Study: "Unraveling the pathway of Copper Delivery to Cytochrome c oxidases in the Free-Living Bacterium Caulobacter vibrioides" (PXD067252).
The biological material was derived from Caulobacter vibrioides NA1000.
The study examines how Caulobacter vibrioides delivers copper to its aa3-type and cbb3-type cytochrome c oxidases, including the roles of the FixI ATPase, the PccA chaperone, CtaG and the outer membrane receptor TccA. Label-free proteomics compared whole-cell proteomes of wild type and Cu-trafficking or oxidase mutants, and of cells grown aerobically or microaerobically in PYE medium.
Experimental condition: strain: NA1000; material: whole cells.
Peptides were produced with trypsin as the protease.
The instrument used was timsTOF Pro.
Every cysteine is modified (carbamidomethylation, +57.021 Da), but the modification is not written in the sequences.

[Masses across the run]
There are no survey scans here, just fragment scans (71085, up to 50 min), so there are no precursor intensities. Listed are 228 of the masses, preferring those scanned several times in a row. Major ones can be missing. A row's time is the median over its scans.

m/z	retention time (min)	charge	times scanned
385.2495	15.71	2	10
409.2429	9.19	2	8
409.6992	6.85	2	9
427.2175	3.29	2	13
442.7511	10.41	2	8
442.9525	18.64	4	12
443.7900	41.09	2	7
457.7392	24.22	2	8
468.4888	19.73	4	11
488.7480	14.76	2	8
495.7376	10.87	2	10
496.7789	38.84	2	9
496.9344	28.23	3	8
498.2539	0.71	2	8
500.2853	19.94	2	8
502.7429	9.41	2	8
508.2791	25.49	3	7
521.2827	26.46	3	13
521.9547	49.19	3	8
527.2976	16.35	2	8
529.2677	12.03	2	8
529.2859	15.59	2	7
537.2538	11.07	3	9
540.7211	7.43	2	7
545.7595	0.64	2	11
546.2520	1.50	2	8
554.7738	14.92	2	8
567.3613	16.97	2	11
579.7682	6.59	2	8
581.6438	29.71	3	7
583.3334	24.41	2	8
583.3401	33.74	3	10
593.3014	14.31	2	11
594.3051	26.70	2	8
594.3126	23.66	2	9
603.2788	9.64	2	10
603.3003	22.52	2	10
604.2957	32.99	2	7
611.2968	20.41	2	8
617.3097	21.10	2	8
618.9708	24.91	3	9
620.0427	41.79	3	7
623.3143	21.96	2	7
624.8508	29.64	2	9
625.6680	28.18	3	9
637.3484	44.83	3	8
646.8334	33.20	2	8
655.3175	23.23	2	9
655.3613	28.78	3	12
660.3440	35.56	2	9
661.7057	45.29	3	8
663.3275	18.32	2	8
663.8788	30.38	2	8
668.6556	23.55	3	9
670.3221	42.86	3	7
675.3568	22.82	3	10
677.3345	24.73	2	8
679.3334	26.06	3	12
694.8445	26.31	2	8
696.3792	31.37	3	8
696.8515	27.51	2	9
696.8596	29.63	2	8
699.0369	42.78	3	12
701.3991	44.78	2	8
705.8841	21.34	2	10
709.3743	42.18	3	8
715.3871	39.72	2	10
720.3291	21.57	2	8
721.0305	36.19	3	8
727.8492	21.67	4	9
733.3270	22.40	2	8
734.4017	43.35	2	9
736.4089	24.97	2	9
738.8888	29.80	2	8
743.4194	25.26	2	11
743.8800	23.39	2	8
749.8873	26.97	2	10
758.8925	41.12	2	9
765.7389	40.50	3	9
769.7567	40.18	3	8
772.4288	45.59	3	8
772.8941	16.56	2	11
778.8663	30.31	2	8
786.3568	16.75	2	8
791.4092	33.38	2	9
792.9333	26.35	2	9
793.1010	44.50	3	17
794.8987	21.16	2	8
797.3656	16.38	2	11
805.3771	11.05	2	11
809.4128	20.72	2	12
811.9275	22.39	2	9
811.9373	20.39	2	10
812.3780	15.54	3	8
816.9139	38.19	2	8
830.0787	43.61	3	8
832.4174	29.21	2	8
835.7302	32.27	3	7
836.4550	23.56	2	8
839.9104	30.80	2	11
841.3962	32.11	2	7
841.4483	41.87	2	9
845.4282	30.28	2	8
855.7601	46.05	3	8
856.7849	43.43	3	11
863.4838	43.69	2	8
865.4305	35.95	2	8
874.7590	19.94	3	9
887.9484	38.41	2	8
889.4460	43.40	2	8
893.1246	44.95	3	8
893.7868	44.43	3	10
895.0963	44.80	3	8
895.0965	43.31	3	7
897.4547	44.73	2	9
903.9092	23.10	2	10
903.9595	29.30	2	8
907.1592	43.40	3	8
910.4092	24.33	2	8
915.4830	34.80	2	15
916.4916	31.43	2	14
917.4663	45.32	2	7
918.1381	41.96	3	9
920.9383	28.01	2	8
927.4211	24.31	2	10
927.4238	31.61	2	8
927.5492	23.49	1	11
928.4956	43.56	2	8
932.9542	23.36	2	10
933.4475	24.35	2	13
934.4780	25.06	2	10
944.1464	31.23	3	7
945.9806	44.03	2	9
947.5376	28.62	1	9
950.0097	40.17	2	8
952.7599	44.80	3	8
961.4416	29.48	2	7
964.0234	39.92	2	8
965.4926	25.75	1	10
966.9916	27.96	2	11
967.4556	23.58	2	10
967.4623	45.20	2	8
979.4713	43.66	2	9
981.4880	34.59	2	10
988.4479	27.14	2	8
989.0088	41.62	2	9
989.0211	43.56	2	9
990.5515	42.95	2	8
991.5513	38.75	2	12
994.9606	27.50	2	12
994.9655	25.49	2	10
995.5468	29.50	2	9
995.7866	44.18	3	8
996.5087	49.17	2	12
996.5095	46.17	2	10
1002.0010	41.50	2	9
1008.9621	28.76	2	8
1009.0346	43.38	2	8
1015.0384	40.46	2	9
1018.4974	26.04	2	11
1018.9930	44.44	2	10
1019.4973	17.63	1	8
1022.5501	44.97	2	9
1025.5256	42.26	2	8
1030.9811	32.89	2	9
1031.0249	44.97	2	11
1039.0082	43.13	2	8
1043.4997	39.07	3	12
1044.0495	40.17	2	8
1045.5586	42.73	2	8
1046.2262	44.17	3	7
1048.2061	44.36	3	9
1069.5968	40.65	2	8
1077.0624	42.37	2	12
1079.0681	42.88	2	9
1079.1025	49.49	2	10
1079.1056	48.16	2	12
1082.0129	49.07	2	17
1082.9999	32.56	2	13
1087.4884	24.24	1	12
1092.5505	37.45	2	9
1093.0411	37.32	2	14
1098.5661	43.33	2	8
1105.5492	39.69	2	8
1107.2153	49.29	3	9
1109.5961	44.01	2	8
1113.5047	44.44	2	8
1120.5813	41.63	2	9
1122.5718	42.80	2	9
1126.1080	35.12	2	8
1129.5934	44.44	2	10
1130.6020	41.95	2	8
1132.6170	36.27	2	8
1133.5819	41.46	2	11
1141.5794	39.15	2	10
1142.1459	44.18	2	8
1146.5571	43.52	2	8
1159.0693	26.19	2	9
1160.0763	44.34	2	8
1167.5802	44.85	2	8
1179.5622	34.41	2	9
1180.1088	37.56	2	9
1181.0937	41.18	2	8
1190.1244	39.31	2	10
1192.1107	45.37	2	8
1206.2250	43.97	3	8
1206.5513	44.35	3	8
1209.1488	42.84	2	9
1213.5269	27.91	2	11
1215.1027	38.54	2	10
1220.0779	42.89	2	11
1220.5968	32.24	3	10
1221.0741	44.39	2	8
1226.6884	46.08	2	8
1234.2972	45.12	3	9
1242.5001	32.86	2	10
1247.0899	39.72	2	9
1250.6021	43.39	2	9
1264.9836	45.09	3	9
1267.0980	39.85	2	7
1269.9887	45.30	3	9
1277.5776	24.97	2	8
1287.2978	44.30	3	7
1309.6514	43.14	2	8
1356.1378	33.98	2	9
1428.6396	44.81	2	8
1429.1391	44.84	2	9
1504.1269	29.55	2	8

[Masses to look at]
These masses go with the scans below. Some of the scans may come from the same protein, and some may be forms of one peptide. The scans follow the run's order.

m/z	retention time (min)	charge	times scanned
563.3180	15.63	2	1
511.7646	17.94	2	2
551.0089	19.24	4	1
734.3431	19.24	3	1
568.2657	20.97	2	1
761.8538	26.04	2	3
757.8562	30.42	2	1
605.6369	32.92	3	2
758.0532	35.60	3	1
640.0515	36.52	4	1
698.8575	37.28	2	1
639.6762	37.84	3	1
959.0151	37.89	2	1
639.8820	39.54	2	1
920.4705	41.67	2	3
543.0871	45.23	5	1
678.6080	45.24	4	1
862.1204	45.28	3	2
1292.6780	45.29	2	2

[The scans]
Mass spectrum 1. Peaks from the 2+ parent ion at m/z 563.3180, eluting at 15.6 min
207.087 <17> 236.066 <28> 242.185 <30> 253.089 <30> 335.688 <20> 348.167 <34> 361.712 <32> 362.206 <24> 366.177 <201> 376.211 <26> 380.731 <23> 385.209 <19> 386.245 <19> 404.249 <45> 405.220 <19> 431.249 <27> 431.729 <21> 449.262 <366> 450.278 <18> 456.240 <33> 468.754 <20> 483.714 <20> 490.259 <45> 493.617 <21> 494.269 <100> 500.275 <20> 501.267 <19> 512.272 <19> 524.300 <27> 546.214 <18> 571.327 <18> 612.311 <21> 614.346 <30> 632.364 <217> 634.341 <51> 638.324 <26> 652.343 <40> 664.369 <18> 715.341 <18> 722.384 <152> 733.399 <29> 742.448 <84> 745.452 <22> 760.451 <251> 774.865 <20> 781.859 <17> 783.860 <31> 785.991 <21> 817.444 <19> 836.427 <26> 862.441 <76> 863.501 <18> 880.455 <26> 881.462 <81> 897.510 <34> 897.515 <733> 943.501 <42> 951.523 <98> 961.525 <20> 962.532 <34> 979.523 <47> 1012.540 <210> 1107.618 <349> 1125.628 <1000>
Peak annotations:
mz,ion
404.249,y4
632.364,y6
760.451,y7
380.731,y7++
897.515,y8
449.262,y8++
1012.540,y9
366.177,b3
494.269,b4
722.384,b6
880.455,b8
979.523,b9
490.259,b9++
386.245,y4-H2O
501.267,y5-H2O
614.346,y6-H2O
742.448,y7-H2O
348.167,b3-H2O
862.441,b8-H2O
431.729,b8-H2O++
961.525,b9-H2O
951.523,a9
1125.628,parent
242.185,KL internal
Peptide: LDHKLDGTVK
Confidence: very high
Alternatives: none found
Protein: Long-chain fatty acid transport protein (CCNA_02179, A0A0H3CA13)

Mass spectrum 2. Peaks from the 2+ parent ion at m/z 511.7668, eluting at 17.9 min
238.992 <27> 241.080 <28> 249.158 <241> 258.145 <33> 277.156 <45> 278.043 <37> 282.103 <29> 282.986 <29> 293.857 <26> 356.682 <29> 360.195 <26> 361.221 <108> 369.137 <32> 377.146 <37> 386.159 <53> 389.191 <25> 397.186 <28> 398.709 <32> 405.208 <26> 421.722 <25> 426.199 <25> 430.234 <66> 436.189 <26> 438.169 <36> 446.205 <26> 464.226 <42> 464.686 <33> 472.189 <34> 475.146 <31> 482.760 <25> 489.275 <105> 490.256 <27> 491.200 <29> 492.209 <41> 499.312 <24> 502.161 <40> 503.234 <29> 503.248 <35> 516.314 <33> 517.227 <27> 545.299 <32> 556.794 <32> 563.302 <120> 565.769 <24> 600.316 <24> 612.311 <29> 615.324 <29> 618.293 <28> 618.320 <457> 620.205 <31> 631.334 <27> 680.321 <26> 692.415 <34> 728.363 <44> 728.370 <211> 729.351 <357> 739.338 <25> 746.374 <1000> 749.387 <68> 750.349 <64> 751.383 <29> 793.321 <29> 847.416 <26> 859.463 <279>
Peak annotations:
mz,ion
361.221,y3
489.275,y4
618.320,y5
746.374,y6
859.463,y7
430.234,y7++
277.156,b2
405.208,b3
600.316,y5-H2O
728.370,y6-H2O
729.351,y6-NH3
421.722,y7-NH3++
517.227,b4-NH3
249.158,a2
503.248,parent-NH3++
Peptide: YLQEQSVR
Confidence: very high
Alternatives: none found
Protein: Long-chain fatty acid transport protein (CCNA_02179, A0A0H3CA13)

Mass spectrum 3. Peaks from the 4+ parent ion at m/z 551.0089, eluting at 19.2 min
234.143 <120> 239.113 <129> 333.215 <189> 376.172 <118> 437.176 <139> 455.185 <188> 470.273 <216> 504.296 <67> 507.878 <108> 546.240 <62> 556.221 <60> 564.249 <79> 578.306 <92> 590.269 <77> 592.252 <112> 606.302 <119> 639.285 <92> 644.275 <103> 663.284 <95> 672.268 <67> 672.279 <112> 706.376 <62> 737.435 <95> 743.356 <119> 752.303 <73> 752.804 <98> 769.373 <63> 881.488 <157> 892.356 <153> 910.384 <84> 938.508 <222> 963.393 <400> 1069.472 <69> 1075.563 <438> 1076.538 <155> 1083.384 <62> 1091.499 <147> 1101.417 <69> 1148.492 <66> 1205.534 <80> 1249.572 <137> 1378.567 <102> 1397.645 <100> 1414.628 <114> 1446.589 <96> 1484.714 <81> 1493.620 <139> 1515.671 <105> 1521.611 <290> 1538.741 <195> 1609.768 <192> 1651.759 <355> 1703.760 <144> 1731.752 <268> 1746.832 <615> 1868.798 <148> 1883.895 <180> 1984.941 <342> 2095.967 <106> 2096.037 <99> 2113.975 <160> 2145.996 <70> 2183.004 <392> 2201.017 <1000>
Peak annotations:
mz,ion
234.143,y2
333.215,y3
470.273,y4
737.435,y7
881.488,y9
938.508,y10
1075.563,y11
1538.741,y16
1609.768,y17
1746.832,y18
1883.895,y19
1984.941,y20
2113.975,y21
455.185,b4
592.252,b5
663.284,b6
892.356,b9
963.393,b10
1521.611,b16
507.878,b16+++
1731.752,b18
1868.798,b19
2095.967,y21-H2O
437.176,b4-H2O
1446.589,b15-H2O
752.303,b16-H2O++
1493.620,a16
1703.760,a18
2201.017,parent
239.113,TH internal
376.172,THH internal
752.804,b16-H2O++ 13C
Peptide: SETHHAGGDAYHGGSGPLHVSK
Confidence: very high
Alternatives: none found
Protein: Choline dehydrogenase (CCNA_02725, A0A0H3CBD0)

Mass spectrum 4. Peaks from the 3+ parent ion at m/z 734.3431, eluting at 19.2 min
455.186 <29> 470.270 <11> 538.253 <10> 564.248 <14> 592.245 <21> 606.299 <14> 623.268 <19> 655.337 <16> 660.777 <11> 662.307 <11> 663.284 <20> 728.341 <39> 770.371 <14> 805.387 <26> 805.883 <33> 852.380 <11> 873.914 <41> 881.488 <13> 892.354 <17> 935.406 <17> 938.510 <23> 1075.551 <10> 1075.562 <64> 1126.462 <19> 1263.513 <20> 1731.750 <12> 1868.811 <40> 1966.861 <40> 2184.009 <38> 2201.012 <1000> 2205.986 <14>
Same neutral mass as scan 3, in a different charge state and at about the same time. Recurring here: that scan's b6, b9, b18, b19, y4, y9, y10 and y11.
Peak annotations:
mz,ion
470.270,y4
881.488,y9
938.510,y10
1075.562,y11
655.337,y13++
805.387,y17++
873.914,y18++
455.186,b4
592.245,b5
663.284,b6
892.354,b9
1126.462,b11
1263.513,b12
660.777,b13++
1731.750,b18
1868.811,b19
728.341,parent-H2O+++
2201.012,parent
805.883,y17++ 13C
Peptide: SETHHAGGDAYHGGSGPLHVSK
Confidence: high
Alternatives: none found
Protein: Choline dehydrogenase (CCNA_02725, A0A0H3CBD0)

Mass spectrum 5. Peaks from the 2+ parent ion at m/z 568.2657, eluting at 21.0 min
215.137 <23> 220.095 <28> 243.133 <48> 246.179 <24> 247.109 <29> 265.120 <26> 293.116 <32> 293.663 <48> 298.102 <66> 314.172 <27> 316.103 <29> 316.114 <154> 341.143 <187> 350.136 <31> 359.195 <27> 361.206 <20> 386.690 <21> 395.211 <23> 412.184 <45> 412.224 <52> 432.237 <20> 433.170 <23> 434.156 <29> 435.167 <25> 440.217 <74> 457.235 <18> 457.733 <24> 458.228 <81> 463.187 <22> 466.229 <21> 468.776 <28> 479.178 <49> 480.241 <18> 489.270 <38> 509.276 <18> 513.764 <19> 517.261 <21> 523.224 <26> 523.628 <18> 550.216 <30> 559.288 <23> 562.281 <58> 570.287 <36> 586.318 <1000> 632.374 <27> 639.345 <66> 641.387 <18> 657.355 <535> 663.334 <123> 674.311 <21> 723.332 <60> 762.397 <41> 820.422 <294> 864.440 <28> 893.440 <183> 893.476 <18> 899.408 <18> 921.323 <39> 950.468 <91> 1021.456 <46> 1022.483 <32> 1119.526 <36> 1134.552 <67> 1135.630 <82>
Peak annotations:
mz,ion
246.179,y2
361.206,y3
432.237,y4
489.270,y5
586.318,y6
293.663,y6++
657.355,y7
820.422,y8
316.114,b3
479.178,b4
550.216,b5
639.345,y7-H2O
466.229,y9-H2O++
298.102,b3-H2O
341.143,PGAD internal
Peptide: DAEYAPGADVK
Confidence: very high
Alternatives: none found
Protein: Choline dehydrogenase (CCNA_02725, A0A0H3CBD0)
Likely co-fragmented peptide: IEAVYNSPDK, 2+, precursor 568.28. Ions: b2 243.133, b3 314.172, y6 723.332, y8 893.440, y9 1022.483

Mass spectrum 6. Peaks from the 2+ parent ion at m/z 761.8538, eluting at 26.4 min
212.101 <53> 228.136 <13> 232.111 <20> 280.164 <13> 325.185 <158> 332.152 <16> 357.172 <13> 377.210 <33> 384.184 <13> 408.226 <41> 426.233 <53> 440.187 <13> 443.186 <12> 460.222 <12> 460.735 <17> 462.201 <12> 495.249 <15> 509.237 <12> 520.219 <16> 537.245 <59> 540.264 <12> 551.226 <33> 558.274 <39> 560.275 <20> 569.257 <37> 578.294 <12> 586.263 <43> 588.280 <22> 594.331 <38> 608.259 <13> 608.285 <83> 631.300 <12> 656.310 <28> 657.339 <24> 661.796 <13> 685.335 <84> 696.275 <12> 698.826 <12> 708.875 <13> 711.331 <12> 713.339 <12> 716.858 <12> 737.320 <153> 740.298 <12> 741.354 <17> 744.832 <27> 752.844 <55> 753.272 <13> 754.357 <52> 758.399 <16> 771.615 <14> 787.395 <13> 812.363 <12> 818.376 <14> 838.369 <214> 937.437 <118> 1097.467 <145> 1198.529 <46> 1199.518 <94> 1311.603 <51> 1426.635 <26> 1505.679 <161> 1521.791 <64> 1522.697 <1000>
Peak annotations:
mz,ion
377.210,y3
537.245,y4
608.285,y5
737.320,y6
838.369,y7
937.437,y8
1097.467,y9
1198.529,y10
1311.603,y11
656.310,y11++
713.339,y12++
212.101,b2
325.185,b3
426.233,b4
586.263,b5
685.335,b6
520.219,y4-NH3
460.222,y8-H2O++
408.226,b4-H2O
657.339,a6
752.844,parent-H2O++
1522.697,parent
228.136,NL internal
462.201,TCVT internal
Peptide: PNLTCVTEACTTR
Confidence: very high
Alternatives: none found
Protein: Choline dehydrogenase (CCNA_02725, A0A0H3CBD0)

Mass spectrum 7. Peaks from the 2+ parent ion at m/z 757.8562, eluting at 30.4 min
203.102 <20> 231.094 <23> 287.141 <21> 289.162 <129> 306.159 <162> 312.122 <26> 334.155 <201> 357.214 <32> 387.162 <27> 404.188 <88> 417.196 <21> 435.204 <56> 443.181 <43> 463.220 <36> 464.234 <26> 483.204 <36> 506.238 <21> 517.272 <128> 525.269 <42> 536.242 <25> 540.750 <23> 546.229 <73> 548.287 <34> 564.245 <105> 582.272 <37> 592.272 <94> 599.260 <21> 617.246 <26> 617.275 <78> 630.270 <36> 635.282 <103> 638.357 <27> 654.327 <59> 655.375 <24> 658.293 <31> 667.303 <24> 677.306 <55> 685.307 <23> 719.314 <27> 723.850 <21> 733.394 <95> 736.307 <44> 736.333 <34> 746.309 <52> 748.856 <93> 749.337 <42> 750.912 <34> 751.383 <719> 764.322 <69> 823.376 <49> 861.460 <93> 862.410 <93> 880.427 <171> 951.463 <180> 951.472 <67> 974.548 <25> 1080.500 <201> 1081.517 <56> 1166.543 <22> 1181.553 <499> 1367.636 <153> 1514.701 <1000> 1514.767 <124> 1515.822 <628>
Peak annotations:
mz,ion
289.162,y2
404.188,y3
517.272,y4
654.327,y5
751.383,y6
880.427,y7
951.463,y8
1080.500,y9
1181.553,y10
1367.636,y11
334.155,b2
435.204,b3
564.245,b4
635.282,b5
764.322,b6
387.162,y3-NH3
862.410,y7-H2O
582.272,y10-H2O++
417.196,b3-H2O
546.229,b4-H2O
617.275,b5-H2O
746.309,b6-H2O
306.159,a2
736.333,a6
748.856,parent-H2O++
749.337,parent-NH3++
1514.701,parent
Peptide: FWTEAEPHLDNR
Confidence: very high
Alternatives: none found
Protein: Choline dehydrogenase (CCNA_02725, A0A0H3CBD0)

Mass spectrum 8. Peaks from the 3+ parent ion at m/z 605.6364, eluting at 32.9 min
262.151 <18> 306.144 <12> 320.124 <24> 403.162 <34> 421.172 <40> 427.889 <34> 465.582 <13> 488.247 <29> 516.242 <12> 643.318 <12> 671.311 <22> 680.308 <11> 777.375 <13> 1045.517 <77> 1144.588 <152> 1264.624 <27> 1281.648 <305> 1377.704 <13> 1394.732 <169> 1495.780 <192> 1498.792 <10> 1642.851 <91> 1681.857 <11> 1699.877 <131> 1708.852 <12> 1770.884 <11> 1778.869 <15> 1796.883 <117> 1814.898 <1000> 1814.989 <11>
Peak annotations:
mz,ion
262.151,y2
488.247,y4
1045.517,y8
1144.588,y9
1281.648,y10
1394.732,y11
1495.780,y12
1642.851,y13
1699.877,y14
320.124,b3
421.172,b4
671.311,b6
777.375,b13++
1264.624,y10-NH3
1377.704,y11-NH3
1681.857,y14-H2O
403.162,b4-H2O
516.242,b5-H2O
643.318,a6
1814.898,parent
306.144,GFT internal
Peptide: DGFTLHVCQLRPESR
Confidence: very high
Alternatives: none found
Protein: Choline dehydrogenase (CCNA_02725, A0A0H3CBD0)

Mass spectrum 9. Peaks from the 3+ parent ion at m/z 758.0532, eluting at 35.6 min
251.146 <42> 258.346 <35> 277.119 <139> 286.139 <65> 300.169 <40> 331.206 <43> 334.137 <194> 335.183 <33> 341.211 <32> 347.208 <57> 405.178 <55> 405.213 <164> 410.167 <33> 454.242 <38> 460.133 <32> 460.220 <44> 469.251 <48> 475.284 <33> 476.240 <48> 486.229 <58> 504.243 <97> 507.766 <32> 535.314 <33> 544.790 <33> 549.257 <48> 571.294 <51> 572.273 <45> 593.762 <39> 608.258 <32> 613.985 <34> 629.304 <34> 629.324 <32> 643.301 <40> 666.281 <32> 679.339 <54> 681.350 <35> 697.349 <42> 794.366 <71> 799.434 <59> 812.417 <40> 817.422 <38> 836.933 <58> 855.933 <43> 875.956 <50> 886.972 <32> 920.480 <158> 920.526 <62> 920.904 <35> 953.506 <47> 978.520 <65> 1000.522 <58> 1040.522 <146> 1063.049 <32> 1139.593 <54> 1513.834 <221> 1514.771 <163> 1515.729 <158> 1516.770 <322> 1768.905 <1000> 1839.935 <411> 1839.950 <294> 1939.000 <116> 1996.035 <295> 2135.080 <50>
Peak annotations:
mz,ion
953.506,y8
1040.522,y9
1139.593,y10
1768.905,y17
1839.950,y18
920.480,y18++
1939.000,y19
1996.035,y20
1063.049,y21++
277.119,b2
334.137,b3
504.243,b5
571.294,y5-NH3
875.956,y17-H2O++
486.229,b5-H2O
286.139,EGV internal
405.213,AYAV internal
460.220,PGAYA internal
Peptide: FEGVAPGAYAVAVSHDLNGNRK
Confidence: high
Alternatives: none found
Protein: DUF2141 domain-containing protein (CCNA_02423, A0A0H3CC23)

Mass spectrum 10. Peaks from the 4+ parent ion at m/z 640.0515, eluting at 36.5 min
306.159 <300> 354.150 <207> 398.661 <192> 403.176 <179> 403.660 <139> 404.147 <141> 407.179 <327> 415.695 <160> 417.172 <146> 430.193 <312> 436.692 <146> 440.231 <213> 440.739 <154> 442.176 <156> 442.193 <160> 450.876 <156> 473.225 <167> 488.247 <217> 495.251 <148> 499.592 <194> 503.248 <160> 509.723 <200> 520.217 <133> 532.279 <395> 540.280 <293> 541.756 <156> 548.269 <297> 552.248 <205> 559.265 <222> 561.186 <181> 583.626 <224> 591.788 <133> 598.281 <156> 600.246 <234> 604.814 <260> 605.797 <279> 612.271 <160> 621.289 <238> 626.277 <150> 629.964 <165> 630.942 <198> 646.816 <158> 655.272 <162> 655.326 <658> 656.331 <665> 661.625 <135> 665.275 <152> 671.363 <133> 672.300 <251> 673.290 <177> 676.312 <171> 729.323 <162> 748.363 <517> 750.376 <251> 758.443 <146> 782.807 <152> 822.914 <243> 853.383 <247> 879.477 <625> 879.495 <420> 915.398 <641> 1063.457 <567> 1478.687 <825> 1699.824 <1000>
Peak annotations:
mz,ion
532.279,y4
879.477,y7
540.280,y9++
604.814,y10++
655.326,y11++
748.363,y12++
548.269,y13+++
1699.824,y14
430.193,b4
672.300,b6
915.398,b8
646.816,y11-NH3++
1478.687,y12-NH3
655.272,b6-NH3
Peptide: DKGEQNWGFWTEAEPHLDNRK
Confidence: very high
Alternatives: none found
Protein: Choline dehydrogenase (CCNA_02725, A0A0H3CBD0)

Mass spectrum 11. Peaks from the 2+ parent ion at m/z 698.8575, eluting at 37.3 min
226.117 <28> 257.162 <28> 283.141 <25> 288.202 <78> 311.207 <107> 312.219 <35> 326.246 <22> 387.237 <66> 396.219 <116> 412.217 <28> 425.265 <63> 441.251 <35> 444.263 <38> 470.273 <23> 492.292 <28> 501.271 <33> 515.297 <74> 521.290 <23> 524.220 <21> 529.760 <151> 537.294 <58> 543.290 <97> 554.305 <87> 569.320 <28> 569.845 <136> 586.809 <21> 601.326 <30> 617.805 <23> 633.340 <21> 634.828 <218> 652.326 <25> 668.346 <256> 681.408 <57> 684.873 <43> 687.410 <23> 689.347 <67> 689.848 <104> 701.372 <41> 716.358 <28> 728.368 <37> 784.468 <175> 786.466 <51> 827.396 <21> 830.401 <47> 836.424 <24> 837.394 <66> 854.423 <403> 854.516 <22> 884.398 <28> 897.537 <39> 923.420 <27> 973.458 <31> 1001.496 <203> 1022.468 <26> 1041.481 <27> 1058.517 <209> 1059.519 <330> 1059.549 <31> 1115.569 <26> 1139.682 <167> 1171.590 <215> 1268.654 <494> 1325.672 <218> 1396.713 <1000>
Peak annotations:
mz,ion
288.202,y2
425.265,y3
554.305,y4
668.346,y5
854.423,y6
1001.496,y7
1058.517,y8
529.760,y8++
1171.590,y9
1268.654,y10
634.828,y10++
1325.672,y11
226.117,b3
396.219,b5
543.290,b6
836.424,y6-H2O
837.394,y6-NH3
1041.481,y8-NH3
515.297,a6
689.848,parent-H2O++
1396.713,parent
Peptide: AGPLGFWNEHLR
Confidence: very high
Alternatives: none found
Protein: Uncharacterized protein (CCNA_03883, A0A0H3IFM9)

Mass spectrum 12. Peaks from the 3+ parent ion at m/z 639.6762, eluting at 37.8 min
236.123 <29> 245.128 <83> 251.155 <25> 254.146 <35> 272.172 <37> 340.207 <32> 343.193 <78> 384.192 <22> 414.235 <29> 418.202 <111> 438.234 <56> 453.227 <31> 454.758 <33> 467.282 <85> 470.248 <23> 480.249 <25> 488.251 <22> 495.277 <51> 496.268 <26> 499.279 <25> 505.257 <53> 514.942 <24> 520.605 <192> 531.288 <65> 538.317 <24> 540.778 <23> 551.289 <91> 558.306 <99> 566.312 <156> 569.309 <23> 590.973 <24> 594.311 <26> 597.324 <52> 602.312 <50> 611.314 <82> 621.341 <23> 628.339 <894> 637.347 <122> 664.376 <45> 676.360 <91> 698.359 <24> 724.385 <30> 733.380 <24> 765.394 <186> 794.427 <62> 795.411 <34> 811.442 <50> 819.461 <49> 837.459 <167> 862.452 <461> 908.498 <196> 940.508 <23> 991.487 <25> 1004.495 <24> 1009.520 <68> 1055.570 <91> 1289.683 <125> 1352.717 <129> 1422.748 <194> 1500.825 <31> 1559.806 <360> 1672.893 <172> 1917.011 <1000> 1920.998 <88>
Peak annotations:
mz,ion
418.202,y4
531.288,y5
628.339,y6
765.394,y7
862.452,y8
1009.520,y9
505.257,y9++
540.778,y10++
597.324,y11++
676.360,y13++
1422.748,y14
1559.806,y15
520.605,y15+++
1672.893,y16
245.128,b2
495.277,b4
566.312,b5
637.347,b6
724.385,b7
837.459,b8
908.498,b9
454.758,b9++
1055.570,b10
1289.683,b12
611.314,y6-NH3
340.207,b3-H2O
819.461,b8-H2O
467.282,a4
538.317,a5
1917.011,parent
453.227,MLHA internal
Peptide: LMLHAASLAFPHPLGGER
Confidence: very high
Alternatives: none found
Protein: Ribosomal large subunit pseudouridine synthase C (CCNA_01343, A0A0H3C7P0)

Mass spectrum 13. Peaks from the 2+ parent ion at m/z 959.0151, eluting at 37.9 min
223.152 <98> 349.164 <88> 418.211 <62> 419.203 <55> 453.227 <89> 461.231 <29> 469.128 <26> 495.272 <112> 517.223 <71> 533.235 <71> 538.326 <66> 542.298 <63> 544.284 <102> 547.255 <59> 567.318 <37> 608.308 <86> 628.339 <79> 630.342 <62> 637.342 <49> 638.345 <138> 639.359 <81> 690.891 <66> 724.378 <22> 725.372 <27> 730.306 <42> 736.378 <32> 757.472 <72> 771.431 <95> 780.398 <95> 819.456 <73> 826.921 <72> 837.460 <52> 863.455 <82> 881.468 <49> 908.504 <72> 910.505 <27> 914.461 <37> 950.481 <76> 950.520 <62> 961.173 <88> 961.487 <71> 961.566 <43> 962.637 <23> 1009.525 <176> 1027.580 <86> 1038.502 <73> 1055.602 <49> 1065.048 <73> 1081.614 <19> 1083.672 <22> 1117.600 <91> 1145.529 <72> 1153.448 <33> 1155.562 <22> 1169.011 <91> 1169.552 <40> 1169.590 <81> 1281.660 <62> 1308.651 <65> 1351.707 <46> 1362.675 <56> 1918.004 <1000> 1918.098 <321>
The same neutral mass as scan 12, at another charge and at about the same time. Recurring here: that scan's b4, b6, b7, b8, b9, y4, y6 and y9.
Peak annotations:
mz,ion
418.211,y4
628.339,y6
1009.525,y9
1351.707,y13
780.398,y15++
495.272,b4
637.342,b6
724.378,b7
837.460,b8
908.504,b9
819.456,b8-H2O
950.481,parent-NH3++
Peptide: LMLHAASLAFPHPLGGER
Confidence: very high
Alternatives: none found
Protein: Ribosomal large subunit pseudouridine synthase C (CCNA_01343, A0A0H3C7P0)

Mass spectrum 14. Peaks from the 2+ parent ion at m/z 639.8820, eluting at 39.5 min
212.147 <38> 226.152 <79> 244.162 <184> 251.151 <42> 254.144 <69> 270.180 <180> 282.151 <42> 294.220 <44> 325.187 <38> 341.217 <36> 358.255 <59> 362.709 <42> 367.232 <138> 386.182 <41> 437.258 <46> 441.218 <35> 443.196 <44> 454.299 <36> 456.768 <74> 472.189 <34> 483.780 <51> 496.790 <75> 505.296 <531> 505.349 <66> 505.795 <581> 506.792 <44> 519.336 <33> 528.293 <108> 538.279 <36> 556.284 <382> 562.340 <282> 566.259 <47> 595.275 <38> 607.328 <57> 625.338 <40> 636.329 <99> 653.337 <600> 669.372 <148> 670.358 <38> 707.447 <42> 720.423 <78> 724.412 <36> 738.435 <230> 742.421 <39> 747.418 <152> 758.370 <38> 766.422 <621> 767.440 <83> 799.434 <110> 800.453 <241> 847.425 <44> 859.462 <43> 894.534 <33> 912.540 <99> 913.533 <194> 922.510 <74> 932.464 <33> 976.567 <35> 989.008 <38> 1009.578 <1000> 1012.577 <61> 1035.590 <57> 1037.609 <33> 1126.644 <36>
Peak annotations:
mz,ion
244.162,y2
742.421,y6
799.434,y7
912.540,y8
456.768,y8++
1009.578,y9
505.296,y9++
270.180,b3
367.232,b4
922.510,b9
1035.590,b10
226.152,y2-H2O
724.412,y6-H2O
362.709,y6-H2O++
496.790,y9-NH3++
519.336,b6-H2O
767.440,b8-H2O
386.182,TFH internal
653.337,PLGTFH internal
505.795,y9++ 13C
Peptide: GVLPLGTFHIPK
Confidence: very high
Alternatives: none found
Protein: Leucyl/phenylalanyl-tRNA--protein transferase (aat, B8GWN5)

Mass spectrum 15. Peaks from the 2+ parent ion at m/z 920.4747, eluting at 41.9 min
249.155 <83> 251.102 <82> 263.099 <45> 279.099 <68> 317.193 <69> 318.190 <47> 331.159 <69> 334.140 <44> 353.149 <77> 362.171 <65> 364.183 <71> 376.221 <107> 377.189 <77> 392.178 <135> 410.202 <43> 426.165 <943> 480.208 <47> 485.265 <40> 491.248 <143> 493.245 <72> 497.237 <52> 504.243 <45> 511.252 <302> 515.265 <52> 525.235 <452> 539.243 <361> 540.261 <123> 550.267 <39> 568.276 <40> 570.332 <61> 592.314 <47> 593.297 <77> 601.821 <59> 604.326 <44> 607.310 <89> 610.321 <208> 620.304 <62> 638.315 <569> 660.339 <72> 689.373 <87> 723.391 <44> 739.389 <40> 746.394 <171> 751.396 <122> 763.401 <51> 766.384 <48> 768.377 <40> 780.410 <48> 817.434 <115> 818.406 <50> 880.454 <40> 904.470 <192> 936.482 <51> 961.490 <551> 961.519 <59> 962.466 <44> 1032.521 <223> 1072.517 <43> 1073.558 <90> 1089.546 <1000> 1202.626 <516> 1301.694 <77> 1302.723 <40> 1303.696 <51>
Peak annotations:
mz,ion
317.193,y3
689.373,y6
746.394,y7
817.434,y8
904.470,y9
961.490,y10
1032.521,y11
1089.546,y12
1202.626,y13
601.821,y13++
1301.694,y14
263.099,b2
426.165,b3
539.243,b4
638.315,b5
751.396,b6
936.482,b9
1072.517,y12-NH3
593.297,y13-NH3++
780.410,y16-H2O++
620.304,b5-H2O
511.252,a4
610.321,a5
376.221,YIV internal
392.178,DYI internal
491.248,DYIV internal
Peptide: FDYIVIGAGSAGCVLAAR
Confidence: very high
Alternatives: none found
Protein: Choline dehydrogenase (CCNA_02725, A0A0H3CBD0)

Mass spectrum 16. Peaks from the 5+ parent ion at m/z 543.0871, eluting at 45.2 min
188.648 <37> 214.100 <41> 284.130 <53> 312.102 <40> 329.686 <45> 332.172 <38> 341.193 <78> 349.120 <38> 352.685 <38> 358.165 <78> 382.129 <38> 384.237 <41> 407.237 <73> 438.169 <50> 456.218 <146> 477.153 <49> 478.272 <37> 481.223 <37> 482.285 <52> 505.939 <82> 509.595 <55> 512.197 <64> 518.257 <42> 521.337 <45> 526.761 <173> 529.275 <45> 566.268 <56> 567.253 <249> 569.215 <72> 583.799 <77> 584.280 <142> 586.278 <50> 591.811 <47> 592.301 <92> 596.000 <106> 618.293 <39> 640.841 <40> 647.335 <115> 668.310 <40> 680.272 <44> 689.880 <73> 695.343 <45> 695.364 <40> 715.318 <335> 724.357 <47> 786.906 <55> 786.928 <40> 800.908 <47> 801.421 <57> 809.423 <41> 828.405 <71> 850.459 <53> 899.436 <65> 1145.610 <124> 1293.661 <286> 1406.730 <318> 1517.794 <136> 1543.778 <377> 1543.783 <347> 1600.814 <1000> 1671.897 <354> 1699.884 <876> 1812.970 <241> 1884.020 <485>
Peak annotations:
mz,ion
584.280,y5
715.318,y6
358.165,y6++
828.405,y7
899.436,y8
341.193,b3
456.218,b4
526.761,b9++
1293.661,b11
647.335,b11++
1406.730,b12
1543.783,b13
1600.814,b14
800.908,b14++
1699.884,b15
850.459,b15++
1812.970,b16
1884.020,b17
566.268,y5-H2O
567.253,y5-NH3
284.130,y5-NH3++
695.364,b12-NH3++
1671.897,a15
407.237,IHGV internal
Peptide: SRPDLDRPDLQIHGVLAIMQDHGK
Confidence: very high
Alternatives: none found
Protein: Choline dehydrogenase (CCNA_02725, A0A0H3CBD0)

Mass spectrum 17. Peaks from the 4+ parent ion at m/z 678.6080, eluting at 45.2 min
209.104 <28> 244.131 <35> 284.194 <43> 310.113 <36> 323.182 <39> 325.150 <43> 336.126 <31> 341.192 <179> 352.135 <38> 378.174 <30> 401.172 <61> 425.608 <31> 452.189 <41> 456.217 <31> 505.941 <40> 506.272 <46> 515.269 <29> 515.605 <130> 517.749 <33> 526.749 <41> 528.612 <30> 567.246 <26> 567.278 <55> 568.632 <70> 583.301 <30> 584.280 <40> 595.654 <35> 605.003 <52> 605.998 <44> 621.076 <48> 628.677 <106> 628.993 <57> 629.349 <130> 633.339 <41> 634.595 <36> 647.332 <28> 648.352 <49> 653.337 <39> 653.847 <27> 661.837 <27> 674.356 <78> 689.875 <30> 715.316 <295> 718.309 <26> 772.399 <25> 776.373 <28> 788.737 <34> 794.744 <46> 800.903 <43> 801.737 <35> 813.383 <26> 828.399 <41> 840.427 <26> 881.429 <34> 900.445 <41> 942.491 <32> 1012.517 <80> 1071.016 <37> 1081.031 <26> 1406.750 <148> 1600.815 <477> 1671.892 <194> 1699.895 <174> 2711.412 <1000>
The same neutral mass as scan 16, in a different charge state and at about the same time. Shared peaks include scan 16's b11++, b12, b14, b14++, b15, y5, y6 and y7.
Peak annotations:
mz,ion
584.280,y5
715.316,y6
828.399,y7
1012.517,y9
653.337,y12++
341.192,b3
456.217,b4
840.427,b7
526.749,b9++
583.301,b10++
647.332,b11++
1406.750,b12
772.399,b13++
515.269,b13+++
1600.815,b14
800.903,b14++
1699.895,b15
605.003,b16+++
942.491,b17++
628.677,b17+++
567.246,y5-NH3
881.429,y8-H2O
323.182,b3-H2O
517.749,b9-H2O++
1671.892,a15
674.356,parent-NH3++++
284.194,VLA internal
310.113,DHG internal
Peptide: SRPDLDRPDLQIHGVLAIMQDHGK
Confidence: very high
Alternatives: none found
Protein: Choline dehydrogenase (CCNA_02725, A0A0H3CBD0)

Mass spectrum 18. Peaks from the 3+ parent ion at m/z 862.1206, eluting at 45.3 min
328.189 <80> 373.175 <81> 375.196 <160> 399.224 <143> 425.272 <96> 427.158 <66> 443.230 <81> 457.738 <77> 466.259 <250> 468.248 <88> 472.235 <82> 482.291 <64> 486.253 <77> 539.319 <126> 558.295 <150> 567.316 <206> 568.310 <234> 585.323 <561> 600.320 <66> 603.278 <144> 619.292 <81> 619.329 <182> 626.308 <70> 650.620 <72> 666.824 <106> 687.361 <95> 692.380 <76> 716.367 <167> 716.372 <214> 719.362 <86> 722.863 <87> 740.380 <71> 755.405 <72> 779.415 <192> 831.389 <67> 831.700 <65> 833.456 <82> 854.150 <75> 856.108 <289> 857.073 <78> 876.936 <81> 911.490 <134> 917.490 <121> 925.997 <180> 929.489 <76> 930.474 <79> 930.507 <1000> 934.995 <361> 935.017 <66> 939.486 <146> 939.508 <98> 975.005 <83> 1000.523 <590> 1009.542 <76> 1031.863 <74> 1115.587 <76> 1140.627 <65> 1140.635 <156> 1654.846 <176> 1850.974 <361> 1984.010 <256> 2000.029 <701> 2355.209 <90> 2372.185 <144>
Peak annotations:
mz,ion
375.196,y3
619.329,y5
833.456,y7
930.507,y8
1115.587,y10
558.295,y10++
722.863,y14++
779.415,y15++
934.995,y18++
2000.029,y19
1000.523,y19++
2372.185,y23
328.189,b3
399.224,b4
486.253,b5
585.323,b6
716.367,b7
1140.635,b11
1654.846,b17
1850.974,y18-H2O
925.997,y18-H2O++
2355.209,y23-NH3
468.248,b5-H2O
567.316,b6-H2O
1009.542,b10-H2O
856.108,parent-H2O+++
425.272,PTLI internal
443.230,MPTL internal
539.319,PTLIGG internal
Peptide: VIDASVMPTLIGGNTNAPTIMIAER
Confidence: very high
Alternatives: none found
Protein: Choline dehydrogenase (CCNA_02725, A0A0H3CBD0)

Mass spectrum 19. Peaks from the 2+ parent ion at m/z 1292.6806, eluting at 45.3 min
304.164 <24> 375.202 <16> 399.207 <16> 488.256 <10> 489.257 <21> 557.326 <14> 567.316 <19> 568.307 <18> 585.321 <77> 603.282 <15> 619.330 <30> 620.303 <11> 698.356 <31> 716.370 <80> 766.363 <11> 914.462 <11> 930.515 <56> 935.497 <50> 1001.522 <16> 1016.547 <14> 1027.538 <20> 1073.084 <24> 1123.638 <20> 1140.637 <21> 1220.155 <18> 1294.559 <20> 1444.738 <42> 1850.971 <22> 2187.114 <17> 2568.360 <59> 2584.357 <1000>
Same neutral mass as scan 18, at another charge and at about the same time. Recurring here: scan 18's b6, b7, b11, y3, y5 and y8.
Peak annotations:
mz,ion
304.164,y2
375.202,y3
619.330,y5
930.515,y8
1444.738,y14
585.321,b6
716.370,b7
914.462,b9
1027.538,b10
1140.637,b11
1850.971,y18-H2O
567.316,b6-H2O
698.356,b7-H2O
2584.357,parent
Peptide: VIDASVMPTLIGGNTNAPTIMIAER
Confidence: high
Alternatives: none found
Protein: Choline dehydrogenase (CCNA_02725, A0A0H3CBD0)

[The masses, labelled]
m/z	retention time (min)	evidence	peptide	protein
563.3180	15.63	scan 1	LDHKLDGTVK	Long-chain fatty acid transport protein (A0A0H3CA13)
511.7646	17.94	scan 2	YLQEQSVR	Long-chain fatty acid transport protein (A0A0H3CA13)
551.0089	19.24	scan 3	SETHHAGGDAYHGGSGPLHVSK	Choline dehydrogenase (A0A0H3CBD0)
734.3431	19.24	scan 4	SETHHAGGDAYHGGSGPLHVSK	Choline dehydrogenase (A0A0H3CBD0)
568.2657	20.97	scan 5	DAEYAPGADVK	Choline dehydrogenase (A0A0H3CBD0)
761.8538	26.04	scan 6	PNLTCVTEACTTR	Choline dehydrogenase (A0A0H3CBD0)
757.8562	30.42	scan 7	FWTEAEPHLDNR	Choline dehydrogenase (A0A0H3CBD0)
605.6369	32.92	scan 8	DGFTLHVCQLRPESR	Choline dehydrogenase (A0A0H3CBD0)
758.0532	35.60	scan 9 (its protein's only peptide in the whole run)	FEGVAPGAYAVAVSHDLNGNRK	DUF2141 domain-containing protein (A0A0H3CC23) (rests on one peptide)
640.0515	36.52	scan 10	DKGEQNWGFWTEAEPHLDNRK	Choline dehydrogenase (A0A0H3CBD0)
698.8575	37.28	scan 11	AGPLGFWNEHLR	Uncharacterized protein (A0A0H3IFM9)
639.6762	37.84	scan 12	LMLHAASLAFPHPLGGER	Ribosomal large subunit pseudouridine synthase C (A0A0H3C7P0)
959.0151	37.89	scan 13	LMLHAASLAFPHPLGGER	Ribosomal large subunit pseudouridine synthase C (A0A0H3C7P0)
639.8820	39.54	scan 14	GVLPLGTFHIPK	aat
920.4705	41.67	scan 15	FDYIVIGAGSAGCVLAAR	Choline dehydrogenase (A0A0H3CBD0)
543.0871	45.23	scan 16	SRPDLDRPDLQIHGVLAIMQDHGK	Choline dehydrogenase (A0A0H3CBD0)
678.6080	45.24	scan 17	SRPDLDRPDLQIHGVLAIMQDHGK	Choline dehydrogenase (A0A0H3CBD0)
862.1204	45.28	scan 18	VIDASVMPTLIGGNTNAPTIMIAER	Choline dehydrogenase (A0A0H3CBD0)
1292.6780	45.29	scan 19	VIDASVMPTLIGGNTNAPTIMIAER	Choline dehydrogenase (A0A0H3CBD0)

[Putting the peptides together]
- Scans 1 and 2: 2 peptides of Long-chain fatty acid transport protein (CCNA_02179, A0A0H3CA13). These scans cover residues 29-36 and 242-251 of its 432 residues.
- Scans 3, 4, 5, 6, 7, 8, 10, 15, 16, 17, 18 and 19: 9 peptides of Choline dehydrogenase (CCNA_02725, A0A0H3CBD0). These scans cover residues 6-23, 58-78, 129-150, 211-223, 350-373, 379-393, 444-454 and 503-527 of its 555 residues.